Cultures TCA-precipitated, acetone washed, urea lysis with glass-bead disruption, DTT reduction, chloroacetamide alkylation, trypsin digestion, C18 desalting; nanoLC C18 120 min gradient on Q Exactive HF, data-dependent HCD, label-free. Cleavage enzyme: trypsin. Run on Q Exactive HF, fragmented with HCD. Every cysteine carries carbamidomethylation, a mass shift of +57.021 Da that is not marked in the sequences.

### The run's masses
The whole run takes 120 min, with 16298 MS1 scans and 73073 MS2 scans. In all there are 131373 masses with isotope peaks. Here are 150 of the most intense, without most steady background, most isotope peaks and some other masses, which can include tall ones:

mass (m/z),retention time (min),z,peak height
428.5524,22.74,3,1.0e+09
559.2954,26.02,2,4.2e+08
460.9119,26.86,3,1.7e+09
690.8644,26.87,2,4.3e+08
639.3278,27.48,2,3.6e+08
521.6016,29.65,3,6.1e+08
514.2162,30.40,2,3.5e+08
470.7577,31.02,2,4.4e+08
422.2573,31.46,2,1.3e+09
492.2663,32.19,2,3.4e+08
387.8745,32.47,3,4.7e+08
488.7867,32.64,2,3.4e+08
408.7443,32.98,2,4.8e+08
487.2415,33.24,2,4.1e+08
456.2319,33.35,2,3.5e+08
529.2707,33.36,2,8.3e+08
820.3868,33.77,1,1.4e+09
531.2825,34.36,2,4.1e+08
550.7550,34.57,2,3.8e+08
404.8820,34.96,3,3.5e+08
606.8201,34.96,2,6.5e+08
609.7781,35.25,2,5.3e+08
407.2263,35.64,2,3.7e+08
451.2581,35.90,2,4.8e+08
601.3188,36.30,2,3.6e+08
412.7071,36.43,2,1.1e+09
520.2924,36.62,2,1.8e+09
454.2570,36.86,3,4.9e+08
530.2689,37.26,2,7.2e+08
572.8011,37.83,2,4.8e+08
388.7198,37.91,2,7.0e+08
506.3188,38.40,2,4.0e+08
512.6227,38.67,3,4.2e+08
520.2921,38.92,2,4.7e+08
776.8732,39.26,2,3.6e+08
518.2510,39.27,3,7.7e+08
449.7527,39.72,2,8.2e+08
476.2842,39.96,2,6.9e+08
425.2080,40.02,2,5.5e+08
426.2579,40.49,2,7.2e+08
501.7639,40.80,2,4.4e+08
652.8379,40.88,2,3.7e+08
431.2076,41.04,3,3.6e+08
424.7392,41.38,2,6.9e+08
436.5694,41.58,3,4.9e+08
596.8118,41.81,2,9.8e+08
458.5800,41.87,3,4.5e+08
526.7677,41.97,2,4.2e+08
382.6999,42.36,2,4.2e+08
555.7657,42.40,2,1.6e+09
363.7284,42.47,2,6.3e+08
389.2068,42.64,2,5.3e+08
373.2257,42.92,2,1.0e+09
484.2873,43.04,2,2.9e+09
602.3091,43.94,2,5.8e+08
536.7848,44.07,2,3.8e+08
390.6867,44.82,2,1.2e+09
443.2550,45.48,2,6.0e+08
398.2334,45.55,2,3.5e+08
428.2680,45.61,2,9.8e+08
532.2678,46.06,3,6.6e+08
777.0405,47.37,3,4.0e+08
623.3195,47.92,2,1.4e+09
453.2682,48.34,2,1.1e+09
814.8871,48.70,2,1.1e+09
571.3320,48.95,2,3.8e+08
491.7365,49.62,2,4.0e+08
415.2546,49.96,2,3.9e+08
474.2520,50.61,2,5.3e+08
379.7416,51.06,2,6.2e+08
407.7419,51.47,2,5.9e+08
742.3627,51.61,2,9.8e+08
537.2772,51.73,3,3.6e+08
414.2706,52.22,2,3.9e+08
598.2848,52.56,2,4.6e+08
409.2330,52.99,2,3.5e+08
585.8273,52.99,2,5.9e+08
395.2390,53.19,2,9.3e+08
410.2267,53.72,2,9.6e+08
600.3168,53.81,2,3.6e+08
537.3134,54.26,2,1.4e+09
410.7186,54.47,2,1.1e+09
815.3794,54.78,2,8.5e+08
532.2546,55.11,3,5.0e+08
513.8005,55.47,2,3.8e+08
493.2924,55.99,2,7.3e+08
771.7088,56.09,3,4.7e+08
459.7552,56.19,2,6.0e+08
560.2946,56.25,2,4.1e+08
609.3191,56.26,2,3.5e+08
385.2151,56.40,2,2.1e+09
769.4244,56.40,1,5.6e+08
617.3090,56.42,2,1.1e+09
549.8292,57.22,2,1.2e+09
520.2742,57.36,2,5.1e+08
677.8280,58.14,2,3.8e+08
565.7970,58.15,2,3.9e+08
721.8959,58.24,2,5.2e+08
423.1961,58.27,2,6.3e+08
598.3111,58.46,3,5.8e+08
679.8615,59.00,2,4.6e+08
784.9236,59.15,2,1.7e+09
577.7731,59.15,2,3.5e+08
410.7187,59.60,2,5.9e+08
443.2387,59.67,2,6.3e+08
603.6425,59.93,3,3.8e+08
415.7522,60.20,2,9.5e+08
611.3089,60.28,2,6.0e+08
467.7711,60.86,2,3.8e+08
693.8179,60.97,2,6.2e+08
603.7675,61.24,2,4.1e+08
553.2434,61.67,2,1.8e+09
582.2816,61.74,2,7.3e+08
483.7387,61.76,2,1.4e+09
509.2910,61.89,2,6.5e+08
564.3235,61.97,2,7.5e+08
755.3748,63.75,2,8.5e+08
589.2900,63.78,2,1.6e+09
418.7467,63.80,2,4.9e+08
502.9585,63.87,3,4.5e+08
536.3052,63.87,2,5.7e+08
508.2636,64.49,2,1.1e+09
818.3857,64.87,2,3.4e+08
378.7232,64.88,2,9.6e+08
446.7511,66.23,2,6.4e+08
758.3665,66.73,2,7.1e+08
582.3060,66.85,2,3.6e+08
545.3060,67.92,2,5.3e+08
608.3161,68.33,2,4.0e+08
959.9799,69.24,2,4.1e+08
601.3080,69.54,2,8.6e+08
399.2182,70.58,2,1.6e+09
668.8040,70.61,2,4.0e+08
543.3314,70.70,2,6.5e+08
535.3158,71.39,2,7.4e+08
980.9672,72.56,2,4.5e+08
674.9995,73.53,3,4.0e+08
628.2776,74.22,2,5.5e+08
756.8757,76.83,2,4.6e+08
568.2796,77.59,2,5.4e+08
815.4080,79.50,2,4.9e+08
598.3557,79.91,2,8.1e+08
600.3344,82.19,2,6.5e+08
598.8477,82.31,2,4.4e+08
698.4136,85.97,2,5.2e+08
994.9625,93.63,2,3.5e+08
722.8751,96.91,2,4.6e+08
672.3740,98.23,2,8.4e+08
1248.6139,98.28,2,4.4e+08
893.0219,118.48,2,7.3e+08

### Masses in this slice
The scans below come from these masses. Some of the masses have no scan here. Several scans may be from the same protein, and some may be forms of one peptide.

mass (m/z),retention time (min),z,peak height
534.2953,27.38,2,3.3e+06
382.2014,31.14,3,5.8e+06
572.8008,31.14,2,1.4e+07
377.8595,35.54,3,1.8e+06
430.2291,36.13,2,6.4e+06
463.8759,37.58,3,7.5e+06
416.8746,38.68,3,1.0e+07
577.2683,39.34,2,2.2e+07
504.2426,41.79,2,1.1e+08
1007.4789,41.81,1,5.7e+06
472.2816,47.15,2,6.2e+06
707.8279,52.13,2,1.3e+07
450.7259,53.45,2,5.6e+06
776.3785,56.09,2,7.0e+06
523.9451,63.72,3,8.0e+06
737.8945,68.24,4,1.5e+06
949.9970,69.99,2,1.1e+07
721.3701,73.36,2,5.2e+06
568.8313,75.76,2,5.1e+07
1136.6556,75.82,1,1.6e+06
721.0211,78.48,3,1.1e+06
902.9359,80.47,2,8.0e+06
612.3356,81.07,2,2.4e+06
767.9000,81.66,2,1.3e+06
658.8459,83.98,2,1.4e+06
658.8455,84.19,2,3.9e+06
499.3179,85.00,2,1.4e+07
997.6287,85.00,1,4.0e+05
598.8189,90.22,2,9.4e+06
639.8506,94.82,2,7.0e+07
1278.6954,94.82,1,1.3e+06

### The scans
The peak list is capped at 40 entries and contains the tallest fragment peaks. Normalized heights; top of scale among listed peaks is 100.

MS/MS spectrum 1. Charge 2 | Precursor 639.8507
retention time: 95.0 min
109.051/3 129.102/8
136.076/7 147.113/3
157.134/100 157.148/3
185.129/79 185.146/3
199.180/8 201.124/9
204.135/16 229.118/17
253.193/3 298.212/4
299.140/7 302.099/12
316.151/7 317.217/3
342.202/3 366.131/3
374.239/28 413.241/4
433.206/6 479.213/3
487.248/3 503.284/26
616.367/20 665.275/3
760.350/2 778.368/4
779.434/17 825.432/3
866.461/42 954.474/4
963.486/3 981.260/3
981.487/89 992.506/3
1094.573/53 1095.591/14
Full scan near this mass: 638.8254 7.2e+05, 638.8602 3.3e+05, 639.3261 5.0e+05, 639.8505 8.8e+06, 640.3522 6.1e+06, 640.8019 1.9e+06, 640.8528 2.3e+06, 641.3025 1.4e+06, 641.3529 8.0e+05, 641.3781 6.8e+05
Matched peaks: y1 +K 147.113 | y2 +G 204.135 | y3 +L 317.217 | y4 +G 374.239 | y5 +E 503.284 | y6 +I 616.367 | y7 +Y 779.434 | y8 +S 866.461 | y9 +D 981.487 | y10 +I 1094.573 | b2 +AL 185.129 | b3 +I 298.212 | b4 +D 413.241 | y1-H2O 129.102 | y9-H2O 963.486 | a2 157.134 | int. ID-CO 201.124 | int. ID 229.118 | int. IDS 316.151 | int. LID 342.202 | int. DSY 366.131 | int. IDSY 479.213 | Imm-Y 136.076
Suggested sequence: ALIDSYIEGLGK
Est. probability: 0.99
Competing matches: none found
Protein: ATP synthase subunit b (atpF, A0A3Q8C9U4, Liquorilactobacillus hordei)

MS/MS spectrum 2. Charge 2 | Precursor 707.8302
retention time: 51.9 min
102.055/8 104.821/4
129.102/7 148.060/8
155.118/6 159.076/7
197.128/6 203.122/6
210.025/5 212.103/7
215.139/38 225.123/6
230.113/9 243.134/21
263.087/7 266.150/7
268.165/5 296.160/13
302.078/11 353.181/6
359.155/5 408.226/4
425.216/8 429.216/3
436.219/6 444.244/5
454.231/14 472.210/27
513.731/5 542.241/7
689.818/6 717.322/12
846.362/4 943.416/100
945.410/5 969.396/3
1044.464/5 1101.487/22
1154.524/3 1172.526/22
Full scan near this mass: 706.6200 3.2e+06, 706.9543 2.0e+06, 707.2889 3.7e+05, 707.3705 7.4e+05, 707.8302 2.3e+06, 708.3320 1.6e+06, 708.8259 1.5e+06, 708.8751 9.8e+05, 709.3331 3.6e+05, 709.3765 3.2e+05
Matched peaks: y3 +YSR 425.216 | y5 +YE 717.322 | y6 +E 846.362 | y7 +P 943.416 | y7 2+ 472.210 | y8 +T 1044.464 | y9 +G 1101.487 | y10 +A 1172.526 | b2 +EL 243.134 | y8-H2O 2+ 513.731 | y9-H2O 2+ 542.241 | y10-H2O 1154.524 | b2-H2O 225.123 | b3-H2O 296.160 | b4-H2O 353.181 | b5-H2O 454.231 | a1 102.055 | a2 215.139 | int. GT 159.076 | int. AGT-H2O 212.103 | int. AGT 230.113
Suggested sequence: ELAGTPEYEYSR
Est. probability: 0.99
Competing matches: none found
Protein: Cystathionine gamma-synthase (BSQ49_06490, A0A3S6QPD6, Liquorilactobacillus hordei)

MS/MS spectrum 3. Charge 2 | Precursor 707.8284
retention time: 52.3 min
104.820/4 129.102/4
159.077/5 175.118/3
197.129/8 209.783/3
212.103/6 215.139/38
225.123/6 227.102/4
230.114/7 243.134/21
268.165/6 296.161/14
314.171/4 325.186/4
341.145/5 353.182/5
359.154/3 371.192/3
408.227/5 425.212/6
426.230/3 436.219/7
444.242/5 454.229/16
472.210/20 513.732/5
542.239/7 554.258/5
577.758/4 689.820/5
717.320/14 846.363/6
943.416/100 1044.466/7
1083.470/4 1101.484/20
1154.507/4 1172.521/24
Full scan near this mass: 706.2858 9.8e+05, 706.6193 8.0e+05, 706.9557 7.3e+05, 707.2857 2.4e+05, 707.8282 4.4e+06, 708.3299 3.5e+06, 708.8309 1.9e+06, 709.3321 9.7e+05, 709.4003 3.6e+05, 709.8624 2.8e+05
Same precursor as scan 2 and at about the same time. The peaks in common include that scan's y3, y5, y6, y7, y7 2+, y8, y9 and y10.
Matched peaks: y1 +R 175.118 | y3 +YS 425.212 | y4 +E 554.258 | y5 +Y 717.320 | y6 +E 846.363 | y7 +P 943.416 | y7 2+ 472.210 | y8 +T 1044.466 | y9 +G 1101.484 | y10 +A 1172.521 | b2 +EL 243.134 | b3 +A 314.171 | b4 +G 371.192 | y8-H2O 2+ 513.732 | y9-H2O 1083.470 | y9-H2O 2+ 542.239 | y10-H2O 1154.507 | y10-H2O 2+ 577.758 | b2-H2O 225.123 | b3-H2O 296.161 | b4-H2O 353.182 | b5-H2O 454.229 | a2 215.139 | int. GT 159.077 | int. AGT-H2O 212.103 | int. PE 227.102 | int. AGT 230.114
Suggested sequence: ELAGTPEYEYSR
Est. probability: 0.99
Competing matches: none found
Protein: Cystathionine gamma-synthase (BSQ49_06490, A0A3S6QPD6, Liquorilactobacillus hordei)

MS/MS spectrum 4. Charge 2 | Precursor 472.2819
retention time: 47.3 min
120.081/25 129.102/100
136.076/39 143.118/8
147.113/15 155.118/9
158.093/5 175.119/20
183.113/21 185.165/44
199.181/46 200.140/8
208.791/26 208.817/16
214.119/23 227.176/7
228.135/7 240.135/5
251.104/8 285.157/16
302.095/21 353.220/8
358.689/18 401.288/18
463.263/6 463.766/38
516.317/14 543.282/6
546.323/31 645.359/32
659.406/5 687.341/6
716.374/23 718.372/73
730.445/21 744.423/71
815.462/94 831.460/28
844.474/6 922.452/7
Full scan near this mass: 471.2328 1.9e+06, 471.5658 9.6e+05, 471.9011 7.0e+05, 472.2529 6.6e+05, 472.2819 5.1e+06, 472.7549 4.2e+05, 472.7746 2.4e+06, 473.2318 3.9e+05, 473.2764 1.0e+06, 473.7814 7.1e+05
Matched peaks: y1 +R 175.119 | y3 +LI 401.288 | y4 +D 516.317 | y5 +E 645.359 | y6 +V 744.423 | y7 +A 815.462 | b2 +KA 200.140 | b5 +VED 543.282 | y1-NH3 158.093 | b2-NH3 183.113 | precursor-NH3 2+ 463.766
Suggested sequence: KAVEDLIR
Est. probability: 0.99
Competing matches: none found
Protein: Cystathionine gamma-synthase (BSQ49_06490, A0A3S6QPD6, Liquorilactobacillus hordei)

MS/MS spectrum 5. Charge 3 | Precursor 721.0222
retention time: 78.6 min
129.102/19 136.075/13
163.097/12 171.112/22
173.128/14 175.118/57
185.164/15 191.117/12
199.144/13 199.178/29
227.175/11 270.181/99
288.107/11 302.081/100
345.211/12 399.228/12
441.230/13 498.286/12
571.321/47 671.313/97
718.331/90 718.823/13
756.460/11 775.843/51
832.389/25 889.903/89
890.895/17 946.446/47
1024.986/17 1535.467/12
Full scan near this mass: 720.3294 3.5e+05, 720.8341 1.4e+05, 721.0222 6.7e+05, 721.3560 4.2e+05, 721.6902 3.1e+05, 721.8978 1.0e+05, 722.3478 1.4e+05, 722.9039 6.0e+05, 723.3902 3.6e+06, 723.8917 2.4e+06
Matched peaks: y1 +R 175.118 | y12 2+ 718.331 | y13 2+ +D 775.843 | y14 2+ +I 832.389 | y15 2+ +D 889.903 | y16 2+ +L 946.446 | b2 +IG 171.112 | b3 +V 270.181 | b5 +LD 498.286
Suggested sequence: IGVLDIDSPNENRFTEADR
Est. probability: 0.90
Competing matches: none found
Protein: Histidine kinase (BSQ49_04625, A0A3Q8CK38, Liquorilactobacillus hordei)

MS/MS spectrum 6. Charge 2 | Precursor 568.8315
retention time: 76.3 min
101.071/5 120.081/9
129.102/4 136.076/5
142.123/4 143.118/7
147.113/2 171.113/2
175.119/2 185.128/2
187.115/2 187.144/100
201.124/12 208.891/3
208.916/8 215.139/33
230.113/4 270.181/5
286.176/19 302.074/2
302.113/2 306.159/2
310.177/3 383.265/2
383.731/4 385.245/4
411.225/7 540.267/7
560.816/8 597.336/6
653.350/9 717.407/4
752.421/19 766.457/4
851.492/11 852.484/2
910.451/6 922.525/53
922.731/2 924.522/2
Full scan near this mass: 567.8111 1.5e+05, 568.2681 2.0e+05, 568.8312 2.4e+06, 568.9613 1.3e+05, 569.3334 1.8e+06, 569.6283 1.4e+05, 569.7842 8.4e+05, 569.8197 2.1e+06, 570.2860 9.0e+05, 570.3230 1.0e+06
Matched peaks: y1 +K 147.113 | y2 +Y 310.177 | y3 +T 411.225 | y4 +E 540.267 | y5 +I 653.350 | y6 +V 752.421 | y7 +V 851.492 | y8 +A 922.525 | b2 +TI 215.139 | b3 +A 286.176 | b4 +V 385.245 | y1-H2O 129.102 | a2 187.144 | int. AV-CO 143.118 | int. AV 171.113 | int. IA 185.128 | int. AVV 270.181 | int. IAVV 383.265 | Imm-Y 136.076
Suggested sequence: TIAVVIETYK
Est. probability: 0.99
Competing matches: none found
Protein: Small ribosomal subunit protein uS17 (rpsQ, A0A3S6QRR2, Liquorilactobacillus hordei)

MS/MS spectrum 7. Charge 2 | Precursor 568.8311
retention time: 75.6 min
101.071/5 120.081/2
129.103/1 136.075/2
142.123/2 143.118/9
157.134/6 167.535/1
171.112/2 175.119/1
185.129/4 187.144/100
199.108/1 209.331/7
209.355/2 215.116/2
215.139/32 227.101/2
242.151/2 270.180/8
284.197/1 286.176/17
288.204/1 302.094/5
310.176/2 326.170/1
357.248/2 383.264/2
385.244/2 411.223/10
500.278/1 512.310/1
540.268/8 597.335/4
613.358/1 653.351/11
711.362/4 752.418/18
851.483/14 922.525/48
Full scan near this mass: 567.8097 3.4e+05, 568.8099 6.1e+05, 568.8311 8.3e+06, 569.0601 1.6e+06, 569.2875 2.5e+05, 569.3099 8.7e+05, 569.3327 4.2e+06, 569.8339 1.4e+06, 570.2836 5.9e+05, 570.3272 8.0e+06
Same precursor as scan 6. Recurring here: that scan's b4, y2, y3, y4, y5, y6, y7 and y8.
Matched peaks: y2 +YK 310.176 | y3 +T 411.223 | y4 +E 540.268 | y5 +I 653.351 | y6 +V 752.418 | y7 +V 851.483 | y8 +A 922.525 | b2 +TI 215.139 | b3 +A 286.176 | b4 +V 385.244 | y1-H2O 129.103 | a2 187.144 | a4 357.248 | int. AV-CO 143.118 | int. IA-CO 157.134 | int. AV 171.112 | int. IA 185.129 | int. AVV 270.180 | int. IAV 284.197 | int. IAVV 383.264 | Imm-Y 136.075
Suggested sequence: TIAVVIETYK
Est. probability: 0.99
Competing matches: none found
Protein: Small ribosomal subunit protein uS17 (rpsQ, A0A3S6QRR2, Liquorilactobacillus hordei)

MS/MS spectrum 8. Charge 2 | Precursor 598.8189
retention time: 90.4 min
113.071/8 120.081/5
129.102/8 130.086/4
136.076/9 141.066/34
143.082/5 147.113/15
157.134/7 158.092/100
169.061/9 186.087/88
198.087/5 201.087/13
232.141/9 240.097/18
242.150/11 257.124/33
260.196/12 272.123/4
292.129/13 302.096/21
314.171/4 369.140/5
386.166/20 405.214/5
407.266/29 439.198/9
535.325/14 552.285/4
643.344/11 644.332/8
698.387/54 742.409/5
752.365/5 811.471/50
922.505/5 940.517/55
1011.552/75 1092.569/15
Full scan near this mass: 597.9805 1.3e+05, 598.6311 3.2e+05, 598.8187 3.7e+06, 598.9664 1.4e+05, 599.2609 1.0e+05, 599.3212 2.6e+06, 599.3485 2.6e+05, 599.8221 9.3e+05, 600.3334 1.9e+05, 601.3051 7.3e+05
Matched peaks: y1 +K 147.113 | y2 +L 260.196 | y3 +F 407.266 | y4 +Q 535.325 | y5 +Y 698.387 | y6 +I 811.471 | y7 +E 940.517 | y8 +A 1011.552 | b2 +NA 186.087 | b3 +A 257.124 | b4 +E 386.166 | y1-H2O 129.102 | y1-NH3 130.086 | y7-H2O 922.505 | b2-NH3 169.061 | b3-NH3 240.097 | b4-NH3 369.140 | a2 158.092 | int. AA 143.082 | int. AE 201.087 | int. AAE 272.123 | int. YQ 292.129 | int. AEI 314.171 | int. IYQ 405.214 | int. YQF 439.198 | int. IYQF 552.285 | Imm-F 120.081 | Imm-Y 136.076
Suggested sequence: NAAEIYQFLK
Est. probability: 0.99
Competing matches: none found
Protein: Cystathionine gamma-synthase (BSQ49_06490, A0A3S6QPD6, Liquorilactobacillus hordei)

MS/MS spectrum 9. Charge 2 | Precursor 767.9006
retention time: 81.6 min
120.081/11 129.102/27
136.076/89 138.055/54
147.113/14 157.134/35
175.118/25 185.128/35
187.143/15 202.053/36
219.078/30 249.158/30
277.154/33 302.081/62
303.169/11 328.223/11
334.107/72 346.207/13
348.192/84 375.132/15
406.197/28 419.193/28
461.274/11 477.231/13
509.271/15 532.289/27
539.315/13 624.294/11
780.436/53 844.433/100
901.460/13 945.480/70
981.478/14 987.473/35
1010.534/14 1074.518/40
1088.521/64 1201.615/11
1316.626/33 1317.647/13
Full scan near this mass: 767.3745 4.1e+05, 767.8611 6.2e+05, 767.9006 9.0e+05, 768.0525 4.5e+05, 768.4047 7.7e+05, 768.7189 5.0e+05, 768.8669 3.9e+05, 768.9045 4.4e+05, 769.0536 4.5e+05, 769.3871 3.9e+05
Matched peaks: y1 +R 175.118 | y4 +PLM(ox) 532.289 | y7 +PTN 844.433 | y8 +T 945.480 | y9 +E 1074.518 | b2 +AI 185.128 | b3 +Y 348.192 | b4 +L 461.274 | y7-CH4SO 780.436 | a2 157.134 | int. YLE 406.197 | Imm-Y 136.076
Suggested sequence: AIYLETPTNPLM(ox)R
Est. probability: 0.99
Competing matches: none found
Protein: Cystathionine gamma-synthase (BSQ49_06490, A0A3S6QPD6, Liquorilactobacillus hordei)
Probably co-isolated: AM(ox)DITSYLDYAQK/2 at m/z 767.86, with y1 147.113 | b2 219.078 | b3 334.107 | y3 346.207 | y4 509.271 | y5 624.294 | y8 987.473 | y9 1088.521 | y11 1316.626

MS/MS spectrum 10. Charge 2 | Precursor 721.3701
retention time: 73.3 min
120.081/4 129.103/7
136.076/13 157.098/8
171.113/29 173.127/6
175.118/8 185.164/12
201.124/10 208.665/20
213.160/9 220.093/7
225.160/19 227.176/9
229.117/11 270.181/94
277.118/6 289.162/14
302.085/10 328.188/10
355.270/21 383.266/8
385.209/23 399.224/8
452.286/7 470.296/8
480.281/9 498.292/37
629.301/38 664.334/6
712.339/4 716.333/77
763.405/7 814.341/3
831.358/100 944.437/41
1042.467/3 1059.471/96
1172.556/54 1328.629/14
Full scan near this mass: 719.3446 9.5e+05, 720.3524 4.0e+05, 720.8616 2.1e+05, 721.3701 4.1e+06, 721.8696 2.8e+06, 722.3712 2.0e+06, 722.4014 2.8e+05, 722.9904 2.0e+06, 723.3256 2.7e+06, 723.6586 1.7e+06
Compared with scan 5, the neutral mass is about 719.32 Da lighter. The peaks in common include scan 5's b2, b3, b5 and y1.
Matched peaks: y1 +R 175.118 | y2 +N 289.162 | y5 +PNE 629.301 | y6 +S 716.333 | y7 +D 831.358 | y8 +I 944.437 | y9 +D 1059.471 | y10 +L 1172.556 | y12 +GV 1328.629 | b2 +IG 171.113 | b3 +V 270.181 | b4 +L 383.266 | b5 +D 498.292 | y7-NH3 814.341 | b5-H2O 480.281 | a4 355.270 | a5 470.296 | int. GV-CO 129.103 | int. GV 157.098 | int. VL-CO 185.164 | int. LD-CO 201.124 | int. VL 213.160 | int. LD 229.117 | int. VLD 328.188 | int. GVLD 385.209
Suggested sequence: IGVLDIDSPNENR
Est. probability: 0.99
Competing matches: none found
Protein: Histidine kinase (BSQ49_04625, A0A3Q8CK38, Liquorilactobacillus hordei)

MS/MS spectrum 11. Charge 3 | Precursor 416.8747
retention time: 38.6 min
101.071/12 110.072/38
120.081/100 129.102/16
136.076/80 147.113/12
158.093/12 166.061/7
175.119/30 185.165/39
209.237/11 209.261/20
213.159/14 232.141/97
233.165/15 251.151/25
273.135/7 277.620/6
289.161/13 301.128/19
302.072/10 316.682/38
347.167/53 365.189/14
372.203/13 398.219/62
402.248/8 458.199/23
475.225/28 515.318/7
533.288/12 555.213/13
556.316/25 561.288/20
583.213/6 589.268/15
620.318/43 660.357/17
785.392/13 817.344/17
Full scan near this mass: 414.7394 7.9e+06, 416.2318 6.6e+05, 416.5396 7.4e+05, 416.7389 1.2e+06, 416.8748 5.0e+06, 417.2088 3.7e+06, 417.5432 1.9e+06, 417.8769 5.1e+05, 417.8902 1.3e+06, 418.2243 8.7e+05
Matched peaks: nothing assigned
Suggested sequence: unassigned

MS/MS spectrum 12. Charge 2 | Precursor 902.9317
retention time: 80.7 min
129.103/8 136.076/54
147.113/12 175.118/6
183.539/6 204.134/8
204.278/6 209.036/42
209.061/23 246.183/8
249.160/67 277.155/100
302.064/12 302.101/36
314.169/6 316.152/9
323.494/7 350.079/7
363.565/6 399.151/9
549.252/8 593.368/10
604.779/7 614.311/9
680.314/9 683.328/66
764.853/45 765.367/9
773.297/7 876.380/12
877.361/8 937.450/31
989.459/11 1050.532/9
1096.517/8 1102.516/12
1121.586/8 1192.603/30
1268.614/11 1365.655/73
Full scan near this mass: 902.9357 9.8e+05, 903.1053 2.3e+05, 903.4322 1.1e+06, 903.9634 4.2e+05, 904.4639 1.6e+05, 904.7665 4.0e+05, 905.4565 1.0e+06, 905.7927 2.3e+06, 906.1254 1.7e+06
Matched peaks: y1 +K 147.113 | y2 +V 246.183 | y5 +FTV 593.368 | y12 1268.614 | y13 +P 1365.655 | y13 2+ 683.328 | y14 2+ +Y 764.853 | b2 +IY 277.155 | y1-H2O 129.103 | a2 249.160 | int. GDE 302.101 | int. PGDE 399.151 | Imm-Y 136.076
Suggested sequence: IYYPGDETSADFTVVK
Est. probability: 0.90
Competing matches: none found
Protein: Cystathionine gamma-synthase (BSQ49_06490, A0A3S6QPD6, Liquorilactobacillus hordei)
Probably co-isolated: SDIAQVAAISSTSEEIGK/2 at m/z 903.46, with y2 204.134 | b3 316.152 | b6 614.311 | y9 937.450 | y10 1050.532 | y12 1192.603

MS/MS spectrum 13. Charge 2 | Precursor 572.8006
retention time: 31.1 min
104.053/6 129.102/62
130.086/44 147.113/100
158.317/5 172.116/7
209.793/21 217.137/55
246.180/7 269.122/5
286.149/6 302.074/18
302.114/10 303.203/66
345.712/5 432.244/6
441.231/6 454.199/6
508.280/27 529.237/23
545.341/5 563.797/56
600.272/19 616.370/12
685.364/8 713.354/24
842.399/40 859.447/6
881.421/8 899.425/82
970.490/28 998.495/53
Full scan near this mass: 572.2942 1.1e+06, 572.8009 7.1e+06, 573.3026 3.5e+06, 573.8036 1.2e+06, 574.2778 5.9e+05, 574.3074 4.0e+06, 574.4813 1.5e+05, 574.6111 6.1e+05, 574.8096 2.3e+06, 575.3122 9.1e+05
Matched peaks: y1 +K 147.113 | y2 +V 246.180 | y3 +G 303.203 | y4 +E 432.244 | y6 +AL 616.370 | y8 +QD 859.447 | y9 2+ +R 508.280 | b2 +ER 286.149 | b4 +QD 529.237 | b5 +A 600.272 | b6 +L 713.354 | b7 +E 842.399 | b8 +G 899.425 | b9 +V 998.495 | y1-H2O 129.102 | y1-NH3 130.086 | b2-NH3 269.122 | b8-H2O 881.421 | a6 685.364 | a9 970.490 | precursor-H2O 2+ 563.797
Suggested sequence: ERQDALEGVK
Est. probability: 0.99
Competing matches: none found
Protein: ATP synthase subunit b (atpF, A0A3Q8C9U4, Liquorilactobacillus hordei)

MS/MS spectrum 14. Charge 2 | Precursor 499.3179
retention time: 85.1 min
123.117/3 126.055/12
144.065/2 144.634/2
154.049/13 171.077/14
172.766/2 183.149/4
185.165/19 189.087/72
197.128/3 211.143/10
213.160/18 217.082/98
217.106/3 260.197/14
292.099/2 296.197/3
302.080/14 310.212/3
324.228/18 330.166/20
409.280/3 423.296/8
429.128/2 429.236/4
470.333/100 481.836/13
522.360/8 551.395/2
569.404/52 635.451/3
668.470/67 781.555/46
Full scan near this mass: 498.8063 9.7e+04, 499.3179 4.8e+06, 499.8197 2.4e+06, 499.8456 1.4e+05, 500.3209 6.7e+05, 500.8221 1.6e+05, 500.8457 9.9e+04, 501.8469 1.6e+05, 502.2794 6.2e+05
Matched peaks: y2 +IK 260.197 | y4 +PL 470.333 | y5 +V 569.404 | y6 +V 668.470 | y7 +I 781.555 | b2 +SE 217.082 | b3 +I 330.166 | b4 +V 429.236 | a2 189.087 | int. PL-CO 183.149 | int. IV-CO 185.165 | int. VP 197.128 | int. PL 211.143 | int. IV 213.160 | int. VVP 296.197 | int. VPL 310.212 | int. PLI 324.228 | int. IVVP 409.280 | int. VPLI 423.296
Suggested sequence: SEIVVPLIK
Est. probability: 0.99
Competing matches: none found
Protein: Histidine kinase (BSQ49_04625, A0A3Q8CK38, Liquorilactobacillus hordei)

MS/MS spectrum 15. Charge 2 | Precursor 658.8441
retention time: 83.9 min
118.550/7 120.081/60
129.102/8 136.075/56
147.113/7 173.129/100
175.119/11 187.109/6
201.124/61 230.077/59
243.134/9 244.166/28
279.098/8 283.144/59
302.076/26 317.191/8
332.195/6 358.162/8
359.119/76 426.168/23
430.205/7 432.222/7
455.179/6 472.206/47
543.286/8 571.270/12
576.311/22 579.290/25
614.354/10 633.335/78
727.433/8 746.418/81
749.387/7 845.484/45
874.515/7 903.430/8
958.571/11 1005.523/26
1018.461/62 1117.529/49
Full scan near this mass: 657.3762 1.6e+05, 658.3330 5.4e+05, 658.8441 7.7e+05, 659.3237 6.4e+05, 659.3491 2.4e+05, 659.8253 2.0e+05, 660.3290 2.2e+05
Matched peaks: y1 +K 147.113 | y3 +QG 332.195 | y5 +PF 576.311 | y6 +G 633.335 | y7 +L 746.418 | y8 +V 845.484 | y9 +L 958.571 | b2 +ND 230.077 | b3 +E 359.119 | b4 +L 472.206 | b5 +V 571.270 | y1-H2O 129.102 | y2-NH3 187.109 | b4-NH3 455.179 | int. EL 243.134 | int. DEL 358.162 | int. GPFQ 430.205 | Imm-F 120.081
Suggested sequence: NDELVLGPFQGK
Est. probability: 0.99
Competing matches: none found
Protein: Histidine kinase (BSQ49_04625, A0A3Q8CK38, Liquorilactobacillus hordei)

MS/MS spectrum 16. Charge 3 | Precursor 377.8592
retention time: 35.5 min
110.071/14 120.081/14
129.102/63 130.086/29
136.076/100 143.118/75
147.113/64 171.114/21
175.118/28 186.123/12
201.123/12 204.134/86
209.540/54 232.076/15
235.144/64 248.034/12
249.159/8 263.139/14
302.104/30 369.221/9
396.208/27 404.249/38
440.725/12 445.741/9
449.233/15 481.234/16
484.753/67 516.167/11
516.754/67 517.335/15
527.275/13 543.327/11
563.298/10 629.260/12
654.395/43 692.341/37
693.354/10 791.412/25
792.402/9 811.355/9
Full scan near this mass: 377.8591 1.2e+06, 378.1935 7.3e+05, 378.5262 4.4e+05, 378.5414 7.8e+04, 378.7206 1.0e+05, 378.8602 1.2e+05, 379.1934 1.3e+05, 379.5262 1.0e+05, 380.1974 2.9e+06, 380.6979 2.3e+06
Matched peaks: y1 +K 147.113 | y2 +G 204.134 | y4 +SI 404.249 | y5 +I 517.335 | y6 +H 654.395 | y8 2+ +CM(ox) 481.234 | y9 2+ +A 516.754 | b2 +VA 171.114 | y1-H2O 129.102 | y1-NH3 130.086 | y2-H2O 186.123 | y8-CH4SO 2+ 449.233 | y9-CH4SO 2+ 484.753 | a2 143.118 | int. ACM(ox)H 516.167 | Imm-H 110.071
Suggested sequence: VACM(ox)HISIGK
Est. probability: 0.99
Competing matches: none found
Protein: Histidine kinase (BSQ49_04625, A0A3Q8CK38, Liquorilactobacillus hordei)

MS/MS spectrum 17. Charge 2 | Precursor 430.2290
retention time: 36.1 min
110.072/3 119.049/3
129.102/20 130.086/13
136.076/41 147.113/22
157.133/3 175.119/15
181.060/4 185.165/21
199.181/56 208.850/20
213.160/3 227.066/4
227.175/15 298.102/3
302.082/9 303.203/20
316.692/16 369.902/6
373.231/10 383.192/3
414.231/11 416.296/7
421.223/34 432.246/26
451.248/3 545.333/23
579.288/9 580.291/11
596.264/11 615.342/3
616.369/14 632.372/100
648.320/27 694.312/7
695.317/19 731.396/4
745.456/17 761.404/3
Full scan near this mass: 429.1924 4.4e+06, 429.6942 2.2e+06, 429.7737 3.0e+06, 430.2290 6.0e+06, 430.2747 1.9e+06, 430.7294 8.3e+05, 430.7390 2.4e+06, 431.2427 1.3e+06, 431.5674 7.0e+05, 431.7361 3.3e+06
Relative to scan 13, this peptide measures about 285.14 Da lighter. Shared peaks include that scan's y1, y3, y4 and y6.
Matched peaks: y1 +K 147.113 | y3 +GV 303.203 | y4 +E 432.246 | y5 +L 545.333 | y6 +A 616.369 | y7 +D 731.396 | y1-H2O 129.102 | y1-NH3 130.086 | y4-H2O 414.231 | b2-NH3 227.066 | b3-NH3 298.102 | b6-H2O 596.264 | precursor-H2O 2+ 421.223
Suggested sequence: QDALEGVK
Est. probability: 0.99
Competing matches: none found
Protein: ATP synthase subunit b (atpF, A0A3Q8C9U4, Liquorilactobacillus hordei)

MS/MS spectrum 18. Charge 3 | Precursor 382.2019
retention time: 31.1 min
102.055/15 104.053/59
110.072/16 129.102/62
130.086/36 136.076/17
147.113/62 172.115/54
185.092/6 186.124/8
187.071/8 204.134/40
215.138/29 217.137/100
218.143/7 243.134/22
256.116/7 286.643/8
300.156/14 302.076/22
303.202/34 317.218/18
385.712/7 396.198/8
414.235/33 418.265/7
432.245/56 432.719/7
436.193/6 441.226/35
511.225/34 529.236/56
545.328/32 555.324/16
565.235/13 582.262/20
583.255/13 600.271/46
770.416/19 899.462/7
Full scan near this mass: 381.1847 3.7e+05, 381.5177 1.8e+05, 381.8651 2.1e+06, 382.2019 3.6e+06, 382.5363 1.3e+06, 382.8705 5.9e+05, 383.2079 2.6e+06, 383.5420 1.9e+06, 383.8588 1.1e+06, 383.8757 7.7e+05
Same neutral mass as scan 13, at another charge and at about the same time. Recurring here: that scan's b4, b5, y1, y3 and y4.
Matched peaks: y1 +K 147.113 | y3 +GV 303.202 | y4 +E 432.245 | y5 +L 545.328 | b4 529.236 | b5 +A 600.271 | y1-H2O 129.102 | y1-NH3 130.086 | y4-H2O 414.235 | b3-H2O 396.198 | b4-H2O 511.225 | b4-H2O 2+ 256.116 | b5-H2O 582.262 | a1 102.055 | int. DA 187.071 | int. LE-CO 215.138 | int. LE 243.134 | int. DAL 300.156
Suggested sequence: ERQDALEGVK
Est. probability: 0.98
Competing matches: none found
Protein: ATP synthase subunit b (atpF, A0A3Q8C9U4, Liquorilactobacillus hordei)

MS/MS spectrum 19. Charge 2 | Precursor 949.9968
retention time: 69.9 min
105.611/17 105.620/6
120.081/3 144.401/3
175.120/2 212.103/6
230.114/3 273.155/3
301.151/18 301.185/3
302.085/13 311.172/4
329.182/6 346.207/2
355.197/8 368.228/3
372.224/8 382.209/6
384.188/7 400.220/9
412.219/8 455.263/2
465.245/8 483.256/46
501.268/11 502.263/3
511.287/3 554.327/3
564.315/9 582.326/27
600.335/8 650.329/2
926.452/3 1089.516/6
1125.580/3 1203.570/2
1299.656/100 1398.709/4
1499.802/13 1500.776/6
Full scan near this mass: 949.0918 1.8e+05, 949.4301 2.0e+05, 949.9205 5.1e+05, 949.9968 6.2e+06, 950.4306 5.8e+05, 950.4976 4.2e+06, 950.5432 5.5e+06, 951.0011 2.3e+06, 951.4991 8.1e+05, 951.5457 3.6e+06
Matched peaks: y3 +AQK 346.207 | y8 926.452 | y9 +Y 1089.516 | y11 +PI 1299.656 | y11 2+ 650.329 | y12 +V 1398.709 | y13 +T 1499.802 | b3 +ATG 230.114 | b4 +A 301.151 | b5 +V 400.220 | b6 +T 501.268 | b7 +V 600.335 | y3-NH3 329.182 | b3-H2O 212.103 | b5-H2O 382.209 | b6-H2O 483.256 | b7-H2O 582.326 | a4 273.155 | a5 372.224 | int. PIYQ 502.263
Suggested sequence: ATGAVTVPIYQTSTYAQK
Est. probability: 0.90
Competing matches: none found
Protein: Cystathionine gamma-synthase (BSQ49_06490, A0A3S6QPD6, Liquorilactobacillus hordei)

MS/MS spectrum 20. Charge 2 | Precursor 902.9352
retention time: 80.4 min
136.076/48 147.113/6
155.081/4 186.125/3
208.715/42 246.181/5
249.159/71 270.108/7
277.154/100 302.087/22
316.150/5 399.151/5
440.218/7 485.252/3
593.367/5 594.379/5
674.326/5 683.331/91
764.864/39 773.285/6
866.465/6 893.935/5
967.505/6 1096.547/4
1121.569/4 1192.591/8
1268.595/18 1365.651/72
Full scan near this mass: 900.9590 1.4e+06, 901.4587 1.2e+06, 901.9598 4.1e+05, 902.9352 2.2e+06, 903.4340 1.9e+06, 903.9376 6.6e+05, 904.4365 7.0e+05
The same precursor as scan 12 and at about the same time. Shared peaks include scan 12's b2, y1, y2, y5, y12, y13, y13 2+ and y14 2+.
Matched peaks: y1 +K 147.113 | y2 +V 246.181 | y5 +FTV 593.367 | y8 +SAD 866.465 | y9 +T 967.505 | y10 +E 1096.547 | y12 +GD 1268.595 | y13 +P 1365.651 | y13 2+ 683.331 | y14 2+ +Y 764.864 | b2 +IY 277.154 | b3 +Y 440.218 | y13-H2O 2+ 674.326 | a2 249.159 | precursor-H2O 2+ 893.935 | int. PG 155.081 | int. PGD 270.108 | int. PGDE 399.151 | Imm-Y 136.076
Suggested sequence: IYYPGDETSADFTVVK
Est. probability: 0.99
Competing matches: none found
Protein: Cystathionine gamma-synthase (BSQ49_06490, A0A3S6QPD6, Liquorilactobacillus hordei)

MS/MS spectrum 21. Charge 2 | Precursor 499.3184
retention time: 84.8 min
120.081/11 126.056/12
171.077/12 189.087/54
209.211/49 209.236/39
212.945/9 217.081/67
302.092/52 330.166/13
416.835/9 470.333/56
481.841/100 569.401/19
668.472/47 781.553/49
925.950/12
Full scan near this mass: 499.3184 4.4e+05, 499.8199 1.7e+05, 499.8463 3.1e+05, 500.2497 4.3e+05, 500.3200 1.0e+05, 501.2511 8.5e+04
Same precursor as scan 14 and at about the same time. The peaks in common include that scan's b2, b3, y4, y5, y6 and y7.
Matched peaks: y4 470.333 | y5 +V 569.401 | y6 +V 668.472 | y7 +I 781.553 | b2 +SE 217.081 | b3 +I 330.166 | a2 189.087
Suggested sequence: SEIVVPLIK
Est. probability: 0.99
Competing matches: none found
Protein: Histidine kinase (BSQ49_04625, A0A3Q8CK38, Liquorilactobacillus hordei)

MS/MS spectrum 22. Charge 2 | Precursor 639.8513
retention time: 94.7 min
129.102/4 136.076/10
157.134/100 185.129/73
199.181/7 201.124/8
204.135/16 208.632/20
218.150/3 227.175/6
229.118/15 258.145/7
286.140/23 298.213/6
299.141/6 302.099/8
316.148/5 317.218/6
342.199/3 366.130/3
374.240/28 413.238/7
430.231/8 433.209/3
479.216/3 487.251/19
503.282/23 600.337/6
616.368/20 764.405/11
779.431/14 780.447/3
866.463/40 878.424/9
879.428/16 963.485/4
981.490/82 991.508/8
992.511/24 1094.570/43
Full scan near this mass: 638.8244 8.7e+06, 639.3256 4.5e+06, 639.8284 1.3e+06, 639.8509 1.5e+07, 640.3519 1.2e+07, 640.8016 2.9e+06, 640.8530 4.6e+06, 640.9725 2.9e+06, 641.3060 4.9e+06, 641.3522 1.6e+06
Same precursor as scan 1 and at about the same time. The peaks in common include scan 1's y3, y4, y5, y6, y7, y8, y9 and y10.
Matched peaks: y2 +GK 204.135 | y3 +L 317.218 | y4 +G 374.240 | y5 +E 503.282 | y6 +I 616.368 | y7 +Y 779.431 | y8 +S 866.463 | y9 +D 981.490 | y10 +I 1094.570 | b2 +AL 185.129 | b3 +I 298.213 | b4 +D 413.238 | y1-H2O 129.102 | y9-H2O 963.485 | a2 157.134 | int. LI-CO 199.181 | int. ID-CO 201.124 | int. LI 227.175 | int. ID 229.118 | int. IDS 316.148 | int. DSY 366.130 | int. IDSY 479.216 | Imm-Y 136.076
Suggested sequence: ALIDSYIEGLGK
Est. probability: 0.99
Competing matches: none found
Protein: ATP synthase subunit b (atpF, A0A3Q8C9U4, Liquorilactobacillus hordei)
Probably co-isolated: DGILDYLGPDAK/2 at m/z 638.82, with y2 218.150 | b3 286.140 | y4 430.231 | y5 487.251 | y6 600.337 | y8 878.424 | y9 991.508

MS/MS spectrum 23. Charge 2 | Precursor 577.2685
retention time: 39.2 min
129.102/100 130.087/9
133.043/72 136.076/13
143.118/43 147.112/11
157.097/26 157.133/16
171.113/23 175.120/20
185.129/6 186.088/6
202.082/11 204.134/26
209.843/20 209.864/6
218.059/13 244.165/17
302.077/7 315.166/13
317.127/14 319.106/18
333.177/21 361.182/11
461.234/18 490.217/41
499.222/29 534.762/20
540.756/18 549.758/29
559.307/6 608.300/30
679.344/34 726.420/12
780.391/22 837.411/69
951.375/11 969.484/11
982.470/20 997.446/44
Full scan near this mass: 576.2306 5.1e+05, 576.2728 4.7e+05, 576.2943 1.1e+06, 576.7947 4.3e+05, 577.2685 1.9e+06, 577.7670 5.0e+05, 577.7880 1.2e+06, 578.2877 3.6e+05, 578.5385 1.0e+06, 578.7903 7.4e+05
Matched peaks: y1 +K 147.112 | y2 +G 204.134 | y3 +E 333.177 | y4 +Q 461.234 | y5 +F 608.300 | y6 +A 679.344 | y7 +T 780.391 | y8 +G 837.411 | y9 +C 997.446 | y9 2+ 499.222 | b2 +GV 157.097 | b3 +C 317.127 | y1-NH3 130.087 | y3-H2O 315.166 | y9-H2O 2+ 490.217 | a2 129.102 | int. CG 218.059 | int. CGT 319.106 | Imm-C(cam) 133.043
Suggested sequence: GVCGTAFQEGK
Est. probability: 0.99
Competing matches: none found
Protein: Histidine kinase (BSQ49_04625, A0A3Q8CK38, Liquorilactobacillus hordei)

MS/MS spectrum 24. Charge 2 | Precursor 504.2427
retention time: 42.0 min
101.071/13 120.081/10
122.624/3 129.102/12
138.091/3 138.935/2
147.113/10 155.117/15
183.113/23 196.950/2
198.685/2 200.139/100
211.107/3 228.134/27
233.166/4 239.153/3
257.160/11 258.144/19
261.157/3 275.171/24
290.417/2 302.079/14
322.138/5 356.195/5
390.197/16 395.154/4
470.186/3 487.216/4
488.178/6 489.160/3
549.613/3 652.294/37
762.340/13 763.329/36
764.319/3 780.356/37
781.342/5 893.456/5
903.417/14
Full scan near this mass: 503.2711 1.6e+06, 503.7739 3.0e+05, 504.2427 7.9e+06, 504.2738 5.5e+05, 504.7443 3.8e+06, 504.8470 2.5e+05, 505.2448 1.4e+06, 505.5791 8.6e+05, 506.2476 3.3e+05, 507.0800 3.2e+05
Matched peaks: y1 +K 147.113 | y2 +Q 275.171 | y3 +D 390.197 | y5 +FD 652.294 | y6 +Q 780.356 | b2 +NL 228.134 | b3 +Q 356.195 | y1-H2O 129.102 | y2-H2O 257.160 | y2-NH3 258.144 | y4-H2O 487.216 | y6-H2O 762.340 | y6-NH3 763.329 | b2-NH3 211.107 | a2 200.139 | Imm-Q 101.071 | Imm-F 120.081
Suggested sequence: NLQFDDQK
Est. probability: 0.99
Competing matches: none found
Protein: ATP synthase subunit b (atpF, A0A3Q8C9U4, Liquorilactobacillus hordei)

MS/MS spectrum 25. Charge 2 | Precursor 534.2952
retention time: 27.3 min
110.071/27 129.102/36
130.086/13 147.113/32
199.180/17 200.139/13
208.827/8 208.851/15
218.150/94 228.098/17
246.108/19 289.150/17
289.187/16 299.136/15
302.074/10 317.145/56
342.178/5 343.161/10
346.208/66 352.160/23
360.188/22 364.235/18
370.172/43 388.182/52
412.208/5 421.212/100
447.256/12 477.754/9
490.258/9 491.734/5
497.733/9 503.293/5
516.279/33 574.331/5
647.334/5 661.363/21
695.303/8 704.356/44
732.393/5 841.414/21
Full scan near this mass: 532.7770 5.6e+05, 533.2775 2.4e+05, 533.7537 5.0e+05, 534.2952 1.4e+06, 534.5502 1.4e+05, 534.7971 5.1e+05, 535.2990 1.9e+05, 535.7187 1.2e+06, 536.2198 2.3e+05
Matched peaks: y1 +K 147.113 | y6 647.334 | y7 +G 704.356 | y8 +H 841.414 | y8 2+ 421.212 | y9 2+ +I 477.754 | b3 +LIH 364.235 | y1-H2O 129.102 | y1-NH3 130.086 | y8-H2O 2+ 412.208 | a2 199.180 | Imm-H 110.071
Suggested sequence: LIHGGISQDK
Est. probability: 0.99
Competing matches: none found
Protein: Cystathionine gamma-synthase (BSQ49_06490, A0A3S6QPD6, Liquorilactobacillus hordei)

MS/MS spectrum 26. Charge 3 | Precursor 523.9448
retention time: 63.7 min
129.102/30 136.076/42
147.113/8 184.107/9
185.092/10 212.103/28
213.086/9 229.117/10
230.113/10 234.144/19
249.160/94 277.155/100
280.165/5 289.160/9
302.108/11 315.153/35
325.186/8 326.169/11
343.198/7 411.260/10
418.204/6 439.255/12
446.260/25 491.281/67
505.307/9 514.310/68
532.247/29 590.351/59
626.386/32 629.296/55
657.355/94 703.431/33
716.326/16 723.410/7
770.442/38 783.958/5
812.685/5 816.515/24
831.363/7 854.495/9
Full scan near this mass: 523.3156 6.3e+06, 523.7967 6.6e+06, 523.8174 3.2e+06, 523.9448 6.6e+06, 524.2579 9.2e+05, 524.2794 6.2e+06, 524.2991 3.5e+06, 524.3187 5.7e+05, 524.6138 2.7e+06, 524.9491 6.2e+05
Against scan 10, the neutral mass is about 128.09 Da heavier. Shared peaks include that scan's y2, y5, y6 and y7. Shifted by that mass: scan 10's b5 to 626.386 (b6 here).
Matched peaks: y2 +NR 289.160 | y3 +E 418.204 | y4 +N 532.247 | y5 +P 629.296 | y5 2+ 315.153 | y6 +S 716.326 | y7 +D 831.363 | b6 626.386 | b8 +ID 854.495
Suggested sequence: KIGVLDIDSPNENR
Est. probability: 0.99
Competing matches: none found
Protein: Histidine kinase (BSQ49_04625, A0A3Q8CK38, Liquorilactobacillus hordei)
Probably co-isolated: QTILVSGLSK/2 at m/z 523.32, with y1 147.113 | b2 230.113 | y2 234.144 | b3 343.198 | y5 491.281 | y6 590.351 | y7 703.431 | y8 816.515

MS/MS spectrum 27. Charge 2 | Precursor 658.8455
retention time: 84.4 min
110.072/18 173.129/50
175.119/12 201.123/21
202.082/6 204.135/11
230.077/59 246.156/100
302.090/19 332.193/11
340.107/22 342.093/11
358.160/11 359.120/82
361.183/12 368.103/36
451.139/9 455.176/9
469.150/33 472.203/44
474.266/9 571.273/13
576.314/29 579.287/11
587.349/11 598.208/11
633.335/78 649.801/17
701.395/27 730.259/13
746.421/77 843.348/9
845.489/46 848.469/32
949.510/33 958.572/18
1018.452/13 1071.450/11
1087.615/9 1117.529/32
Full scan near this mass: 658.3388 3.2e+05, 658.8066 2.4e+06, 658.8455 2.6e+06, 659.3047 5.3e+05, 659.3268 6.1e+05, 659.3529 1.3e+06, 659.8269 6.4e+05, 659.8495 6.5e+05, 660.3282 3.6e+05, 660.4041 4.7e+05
The same precursor as scan 15 and at about the same time. Recurring here: scan 15's b4, b5, y3, y5, y6, y7, y8 and y9.
Matched peaks: y2 +GK 204.135 | y3 +Q 332.193 | y5 +PF 576.314 | y6 +G 633.335 | y7 +L 746.421 | y8 +V 845.489 | y9 +L 958.572 | y10 +E 1087.615 | b2 +ND 230.077 | b3 +E 359.120 | b4 +L 472.203 | b5 +V 571.273 | b3-NH3 342.093 | b4-NH3 455.176 | a2 202.082 | int. DEL 358.160
Suggested sequence: NDELVLGPFQGK
Est. probability: 0.99
Competing matches: none found
Protein: Histidine kinase (BSQ49_04625, A0A3Q8CK38, Liquorilactobacillus hordei)

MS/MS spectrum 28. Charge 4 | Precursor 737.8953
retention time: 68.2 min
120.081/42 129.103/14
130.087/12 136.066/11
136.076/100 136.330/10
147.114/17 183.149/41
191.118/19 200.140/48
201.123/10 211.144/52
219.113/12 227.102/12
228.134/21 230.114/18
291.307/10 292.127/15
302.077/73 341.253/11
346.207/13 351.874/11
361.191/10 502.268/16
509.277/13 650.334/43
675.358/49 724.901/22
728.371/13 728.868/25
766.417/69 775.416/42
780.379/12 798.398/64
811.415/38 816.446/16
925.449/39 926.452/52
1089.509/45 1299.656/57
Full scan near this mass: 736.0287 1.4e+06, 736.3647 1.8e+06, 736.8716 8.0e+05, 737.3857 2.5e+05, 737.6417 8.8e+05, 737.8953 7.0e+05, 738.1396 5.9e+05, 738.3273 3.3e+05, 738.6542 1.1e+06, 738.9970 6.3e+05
Matched peaks: y1 +K 147.114 | y3 +AQ 346.207 | y4 +Y 509.277 | y7 +TST 798.398 | y8 +Q 926.452 | y9 +Y 1089.509 | y11 +PI 1299.656 | y11 2+ 650.334 | b14 2+ 675.358 | b15 2+ +V 724.901 | b16 2+ +T 775.416 | y1-H2O 129.103 | y1-NH3 130.087 | y7-H2O 780.379 | b16-H2O 2+ 766.417 | b17-NH3 2+ 816.446 | int. PI-CO 183.149 | int. KA 200.140 | int. IS 201.123 | int. PI 211.144 | int. GGI 228.134 | int. QT 230.114 | int. YQ 292.127 | int. PIYQ 502.268 | Imm-Y 136.076
Suggested sequence: LIHGGISQDKATGAVTVPIYQTSTYAQK via the M+1 peak
Est. probability: 0.90
Competing matches: none found
Protein: Cystathionine gamma-synthase (BSQ49_06490, A0A3S6QPD6, Liquorilactobacillus hordei)

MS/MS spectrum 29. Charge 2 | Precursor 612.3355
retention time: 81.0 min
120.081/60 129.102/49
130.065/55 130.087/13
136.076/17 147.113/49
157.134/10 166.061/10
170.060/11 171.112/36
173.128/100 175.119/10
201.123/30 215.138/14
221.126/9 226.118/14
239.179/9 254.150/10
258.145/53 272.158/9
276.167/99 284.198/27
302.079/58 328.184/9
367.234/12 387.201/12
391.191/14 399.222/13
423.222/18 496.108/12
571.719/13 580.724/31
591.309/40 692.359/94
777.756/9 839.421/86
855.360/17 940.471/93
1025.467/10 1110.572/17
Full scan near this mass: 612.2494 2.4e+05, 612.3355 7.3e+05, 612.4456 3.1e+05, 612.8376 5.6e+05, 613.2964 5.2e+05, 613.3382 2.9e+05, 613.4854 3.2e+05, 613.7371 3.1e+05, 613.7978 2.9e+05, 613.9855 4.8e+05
Matched peaks: y1 +R 175.119 | y2 +T 276.167 | y3 +D 391.191 | y5 +TV 591.309 | y6 +T 692.359 | y7 +F 839.421 | y8 +T 940.471 | y10 +GL 1110.572 | b2 +LG 171.112 | b3 +L 284.198 | b4-H2O 367.234 | int. TV-CO 173.128 | int. TV 201.123 | int. LT 215.138 | int. GLT-H2O 254.150 | int. GLT 272.158 | Imm-F 120.081
Suggested sequence: LGLTFTTVDTR
Est. probability: 0.99
Competing matches: none found
Protein: Cystathionine gamma-synthase (BSQ49_06490, A0A3S6QPD6, Liquorilactobacillus hordei)

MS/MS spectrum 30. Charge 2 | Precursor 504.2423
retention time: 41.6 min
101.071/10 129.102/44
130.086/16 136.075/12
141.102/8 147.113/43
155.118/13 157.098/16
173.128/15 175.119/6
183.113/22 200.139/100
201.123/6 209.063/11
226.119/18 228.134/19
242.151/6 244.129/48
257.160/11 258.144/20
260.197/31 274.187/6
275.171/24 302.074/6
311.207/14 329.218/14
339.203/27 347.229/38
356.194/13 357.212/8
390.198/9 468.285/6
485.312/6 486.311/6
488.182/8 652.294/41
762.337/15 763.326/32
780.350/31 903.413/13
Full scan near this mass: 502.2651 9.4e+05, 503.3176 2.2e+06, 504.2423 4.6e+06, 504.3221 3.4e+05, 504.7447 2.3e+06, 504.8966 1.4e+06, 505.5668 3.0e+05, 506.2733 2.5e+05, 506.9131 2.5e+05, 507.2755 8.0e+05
Same precursor as scan 24 and at about the same time. Recurring here: that scan's b2, b3, y1, y2, y3, y5 and y6.
Matched peaks: y1 +K 147.113 | y2 +Q 275.171 | y3 +D 390.198 | y5 +FD 652.294 | y6 +Q 780.350 | b2 +NL 228.134 | b3 +Q 356.194 | y1-H2O 129.102 | y1-NH3 130.086 | y2-H2O 257.160 | y2-NH3 258.144 | y6-H2O 762.337 | y6-NH3 763.326 | a2 200.139 | int. LQ 242.151 | Imm-Q 101.071
Suggested sequence: NLQFDDQK
Est. probability: 0.99
Competing matches: none found
Protein: ATP synthase subunit b (atpF, A0A3Q8C9U4, Liquorilactobacillus hordei)

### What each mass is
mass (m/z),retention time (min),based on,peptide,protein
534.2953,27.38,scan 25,LIHGGISQDK,Cystathionine gamma-synthase (A0A3S6QPD6)
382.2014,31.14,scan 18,ERQDALEGVK,atpF
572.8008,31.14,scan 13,ERQDALEGVK,atpF
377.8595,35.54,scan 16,VACM(ox)HISIGK,Histidine kinase (A0A3Q8CK38)
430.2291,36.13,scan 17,QDALEGVK,atpF
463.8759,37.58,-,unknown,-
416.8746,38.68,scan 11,unknown,-
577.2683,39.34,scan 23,GVCGTAFQEGK,Histidine kinase (A0A3Q8CK38)
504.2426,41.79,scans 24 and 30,NLQFDDQK,atpF
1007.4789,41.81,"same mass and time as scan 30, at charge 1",NLQFDDQK,atpF
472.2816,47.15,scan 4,KAVEDLIR,Cystathionine gamma-synthase (A0A3S6QPD6)
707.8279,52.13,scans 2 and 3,ELAGTPEYEYSR,Cystathionine gamma-synthase (A0A3S6QPD6)
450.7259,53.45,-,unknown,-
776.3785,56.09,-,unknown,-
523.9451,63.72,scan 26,KIGVLDIDSPNENR,Histidine kinase (A0A3Q8CK38)
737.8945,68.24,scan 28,LIHGGISQDKATGAVTVPIYQTSTYAQK via the M+1 peak,Cystathionine gamma-synthase (A0A3S6QPD6)
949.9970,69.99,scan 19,ATGAVTVPIYQTSTYAQK,Cystathionine gamma-synthase (A0A3S6QPD6)
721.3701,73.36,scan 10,IGVLDIDSPNENR,Histidine kinase (A0A3Q8CK38)
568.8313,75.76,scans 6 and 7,TIAVVIETYK,rpsQ
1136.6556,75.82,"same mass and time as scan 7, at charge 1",TIAVVIETYK,rpsQ
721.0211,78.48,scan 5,IGVLDIDSPNENRFTEADR,Histidine kinase (A0A3Q8CK38)
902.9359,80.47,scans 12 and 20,IYYPGDETSADFTVVK,Cystathionine gamma-synthase (A0A3S6QPD6)
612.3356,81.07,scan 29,LGLTFTTVDTR,Cystathionine gamma-synthase (A0A3S6QPD6)
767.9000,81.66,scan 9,AIYLETPTNPLM(ox)R,Cystathionine gamma-synthase (A0A3S6QPD6)
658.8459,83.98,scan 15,NDELVLGPFQGK,Histidine kinase (A0A3Q8CK38)
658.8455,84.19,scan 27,NDELVLGPFQGK,Histidine kinase (A0A3Q8CK38)
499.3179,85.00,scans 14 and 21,SEIVVPLIK,Histidine kinase (A0A3Q8CK38)
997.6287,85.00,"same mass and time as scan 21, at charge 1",SEIVVPLIK,Histidine kinase (A0A3Q8CK38)
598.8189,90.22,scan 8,NAAEIYQFLK,Cystathionine gamma-synthase (A0A3S6QPD6)
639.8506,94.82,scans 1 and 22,ALIDSYIEGLGK,atpF
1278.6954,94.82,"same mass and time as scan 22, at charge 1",ALIDSYIEGLGK,atpF

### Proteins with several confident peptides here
- Scans 1, 13, 17, 18, 22, 24 and 30: 4 peptides of ATP synthase subunit b (atpF, A0A3Q8C9U4, Liquorilactobacillus hordei). These scans cover residues 124-133 and 151-170 of its 175 residues.
- Scans 2, 3, 4, 8, 9, 12, 19, 20, 25, 28 and 29: 9 peptides of Cystathionine gamma-synthase (BSQ49_06490, A0A3S6QPD6, Liquorilactobacillus hordei). These scans cover residues 7-46, 53-60, 112-122, 137-149, 255-264 and 272-287 of its 381 residues.
- Scans 5, 10, 14, 15, 16, 21, 23, 26 and 27: 7 peptides of Histidine kinase (BSQ49_04625, A0A3Q8CK38, Liquorilactobacillus hordei). These scans cover residues 50-82, 104-112 and 116-135 of its 153 residues.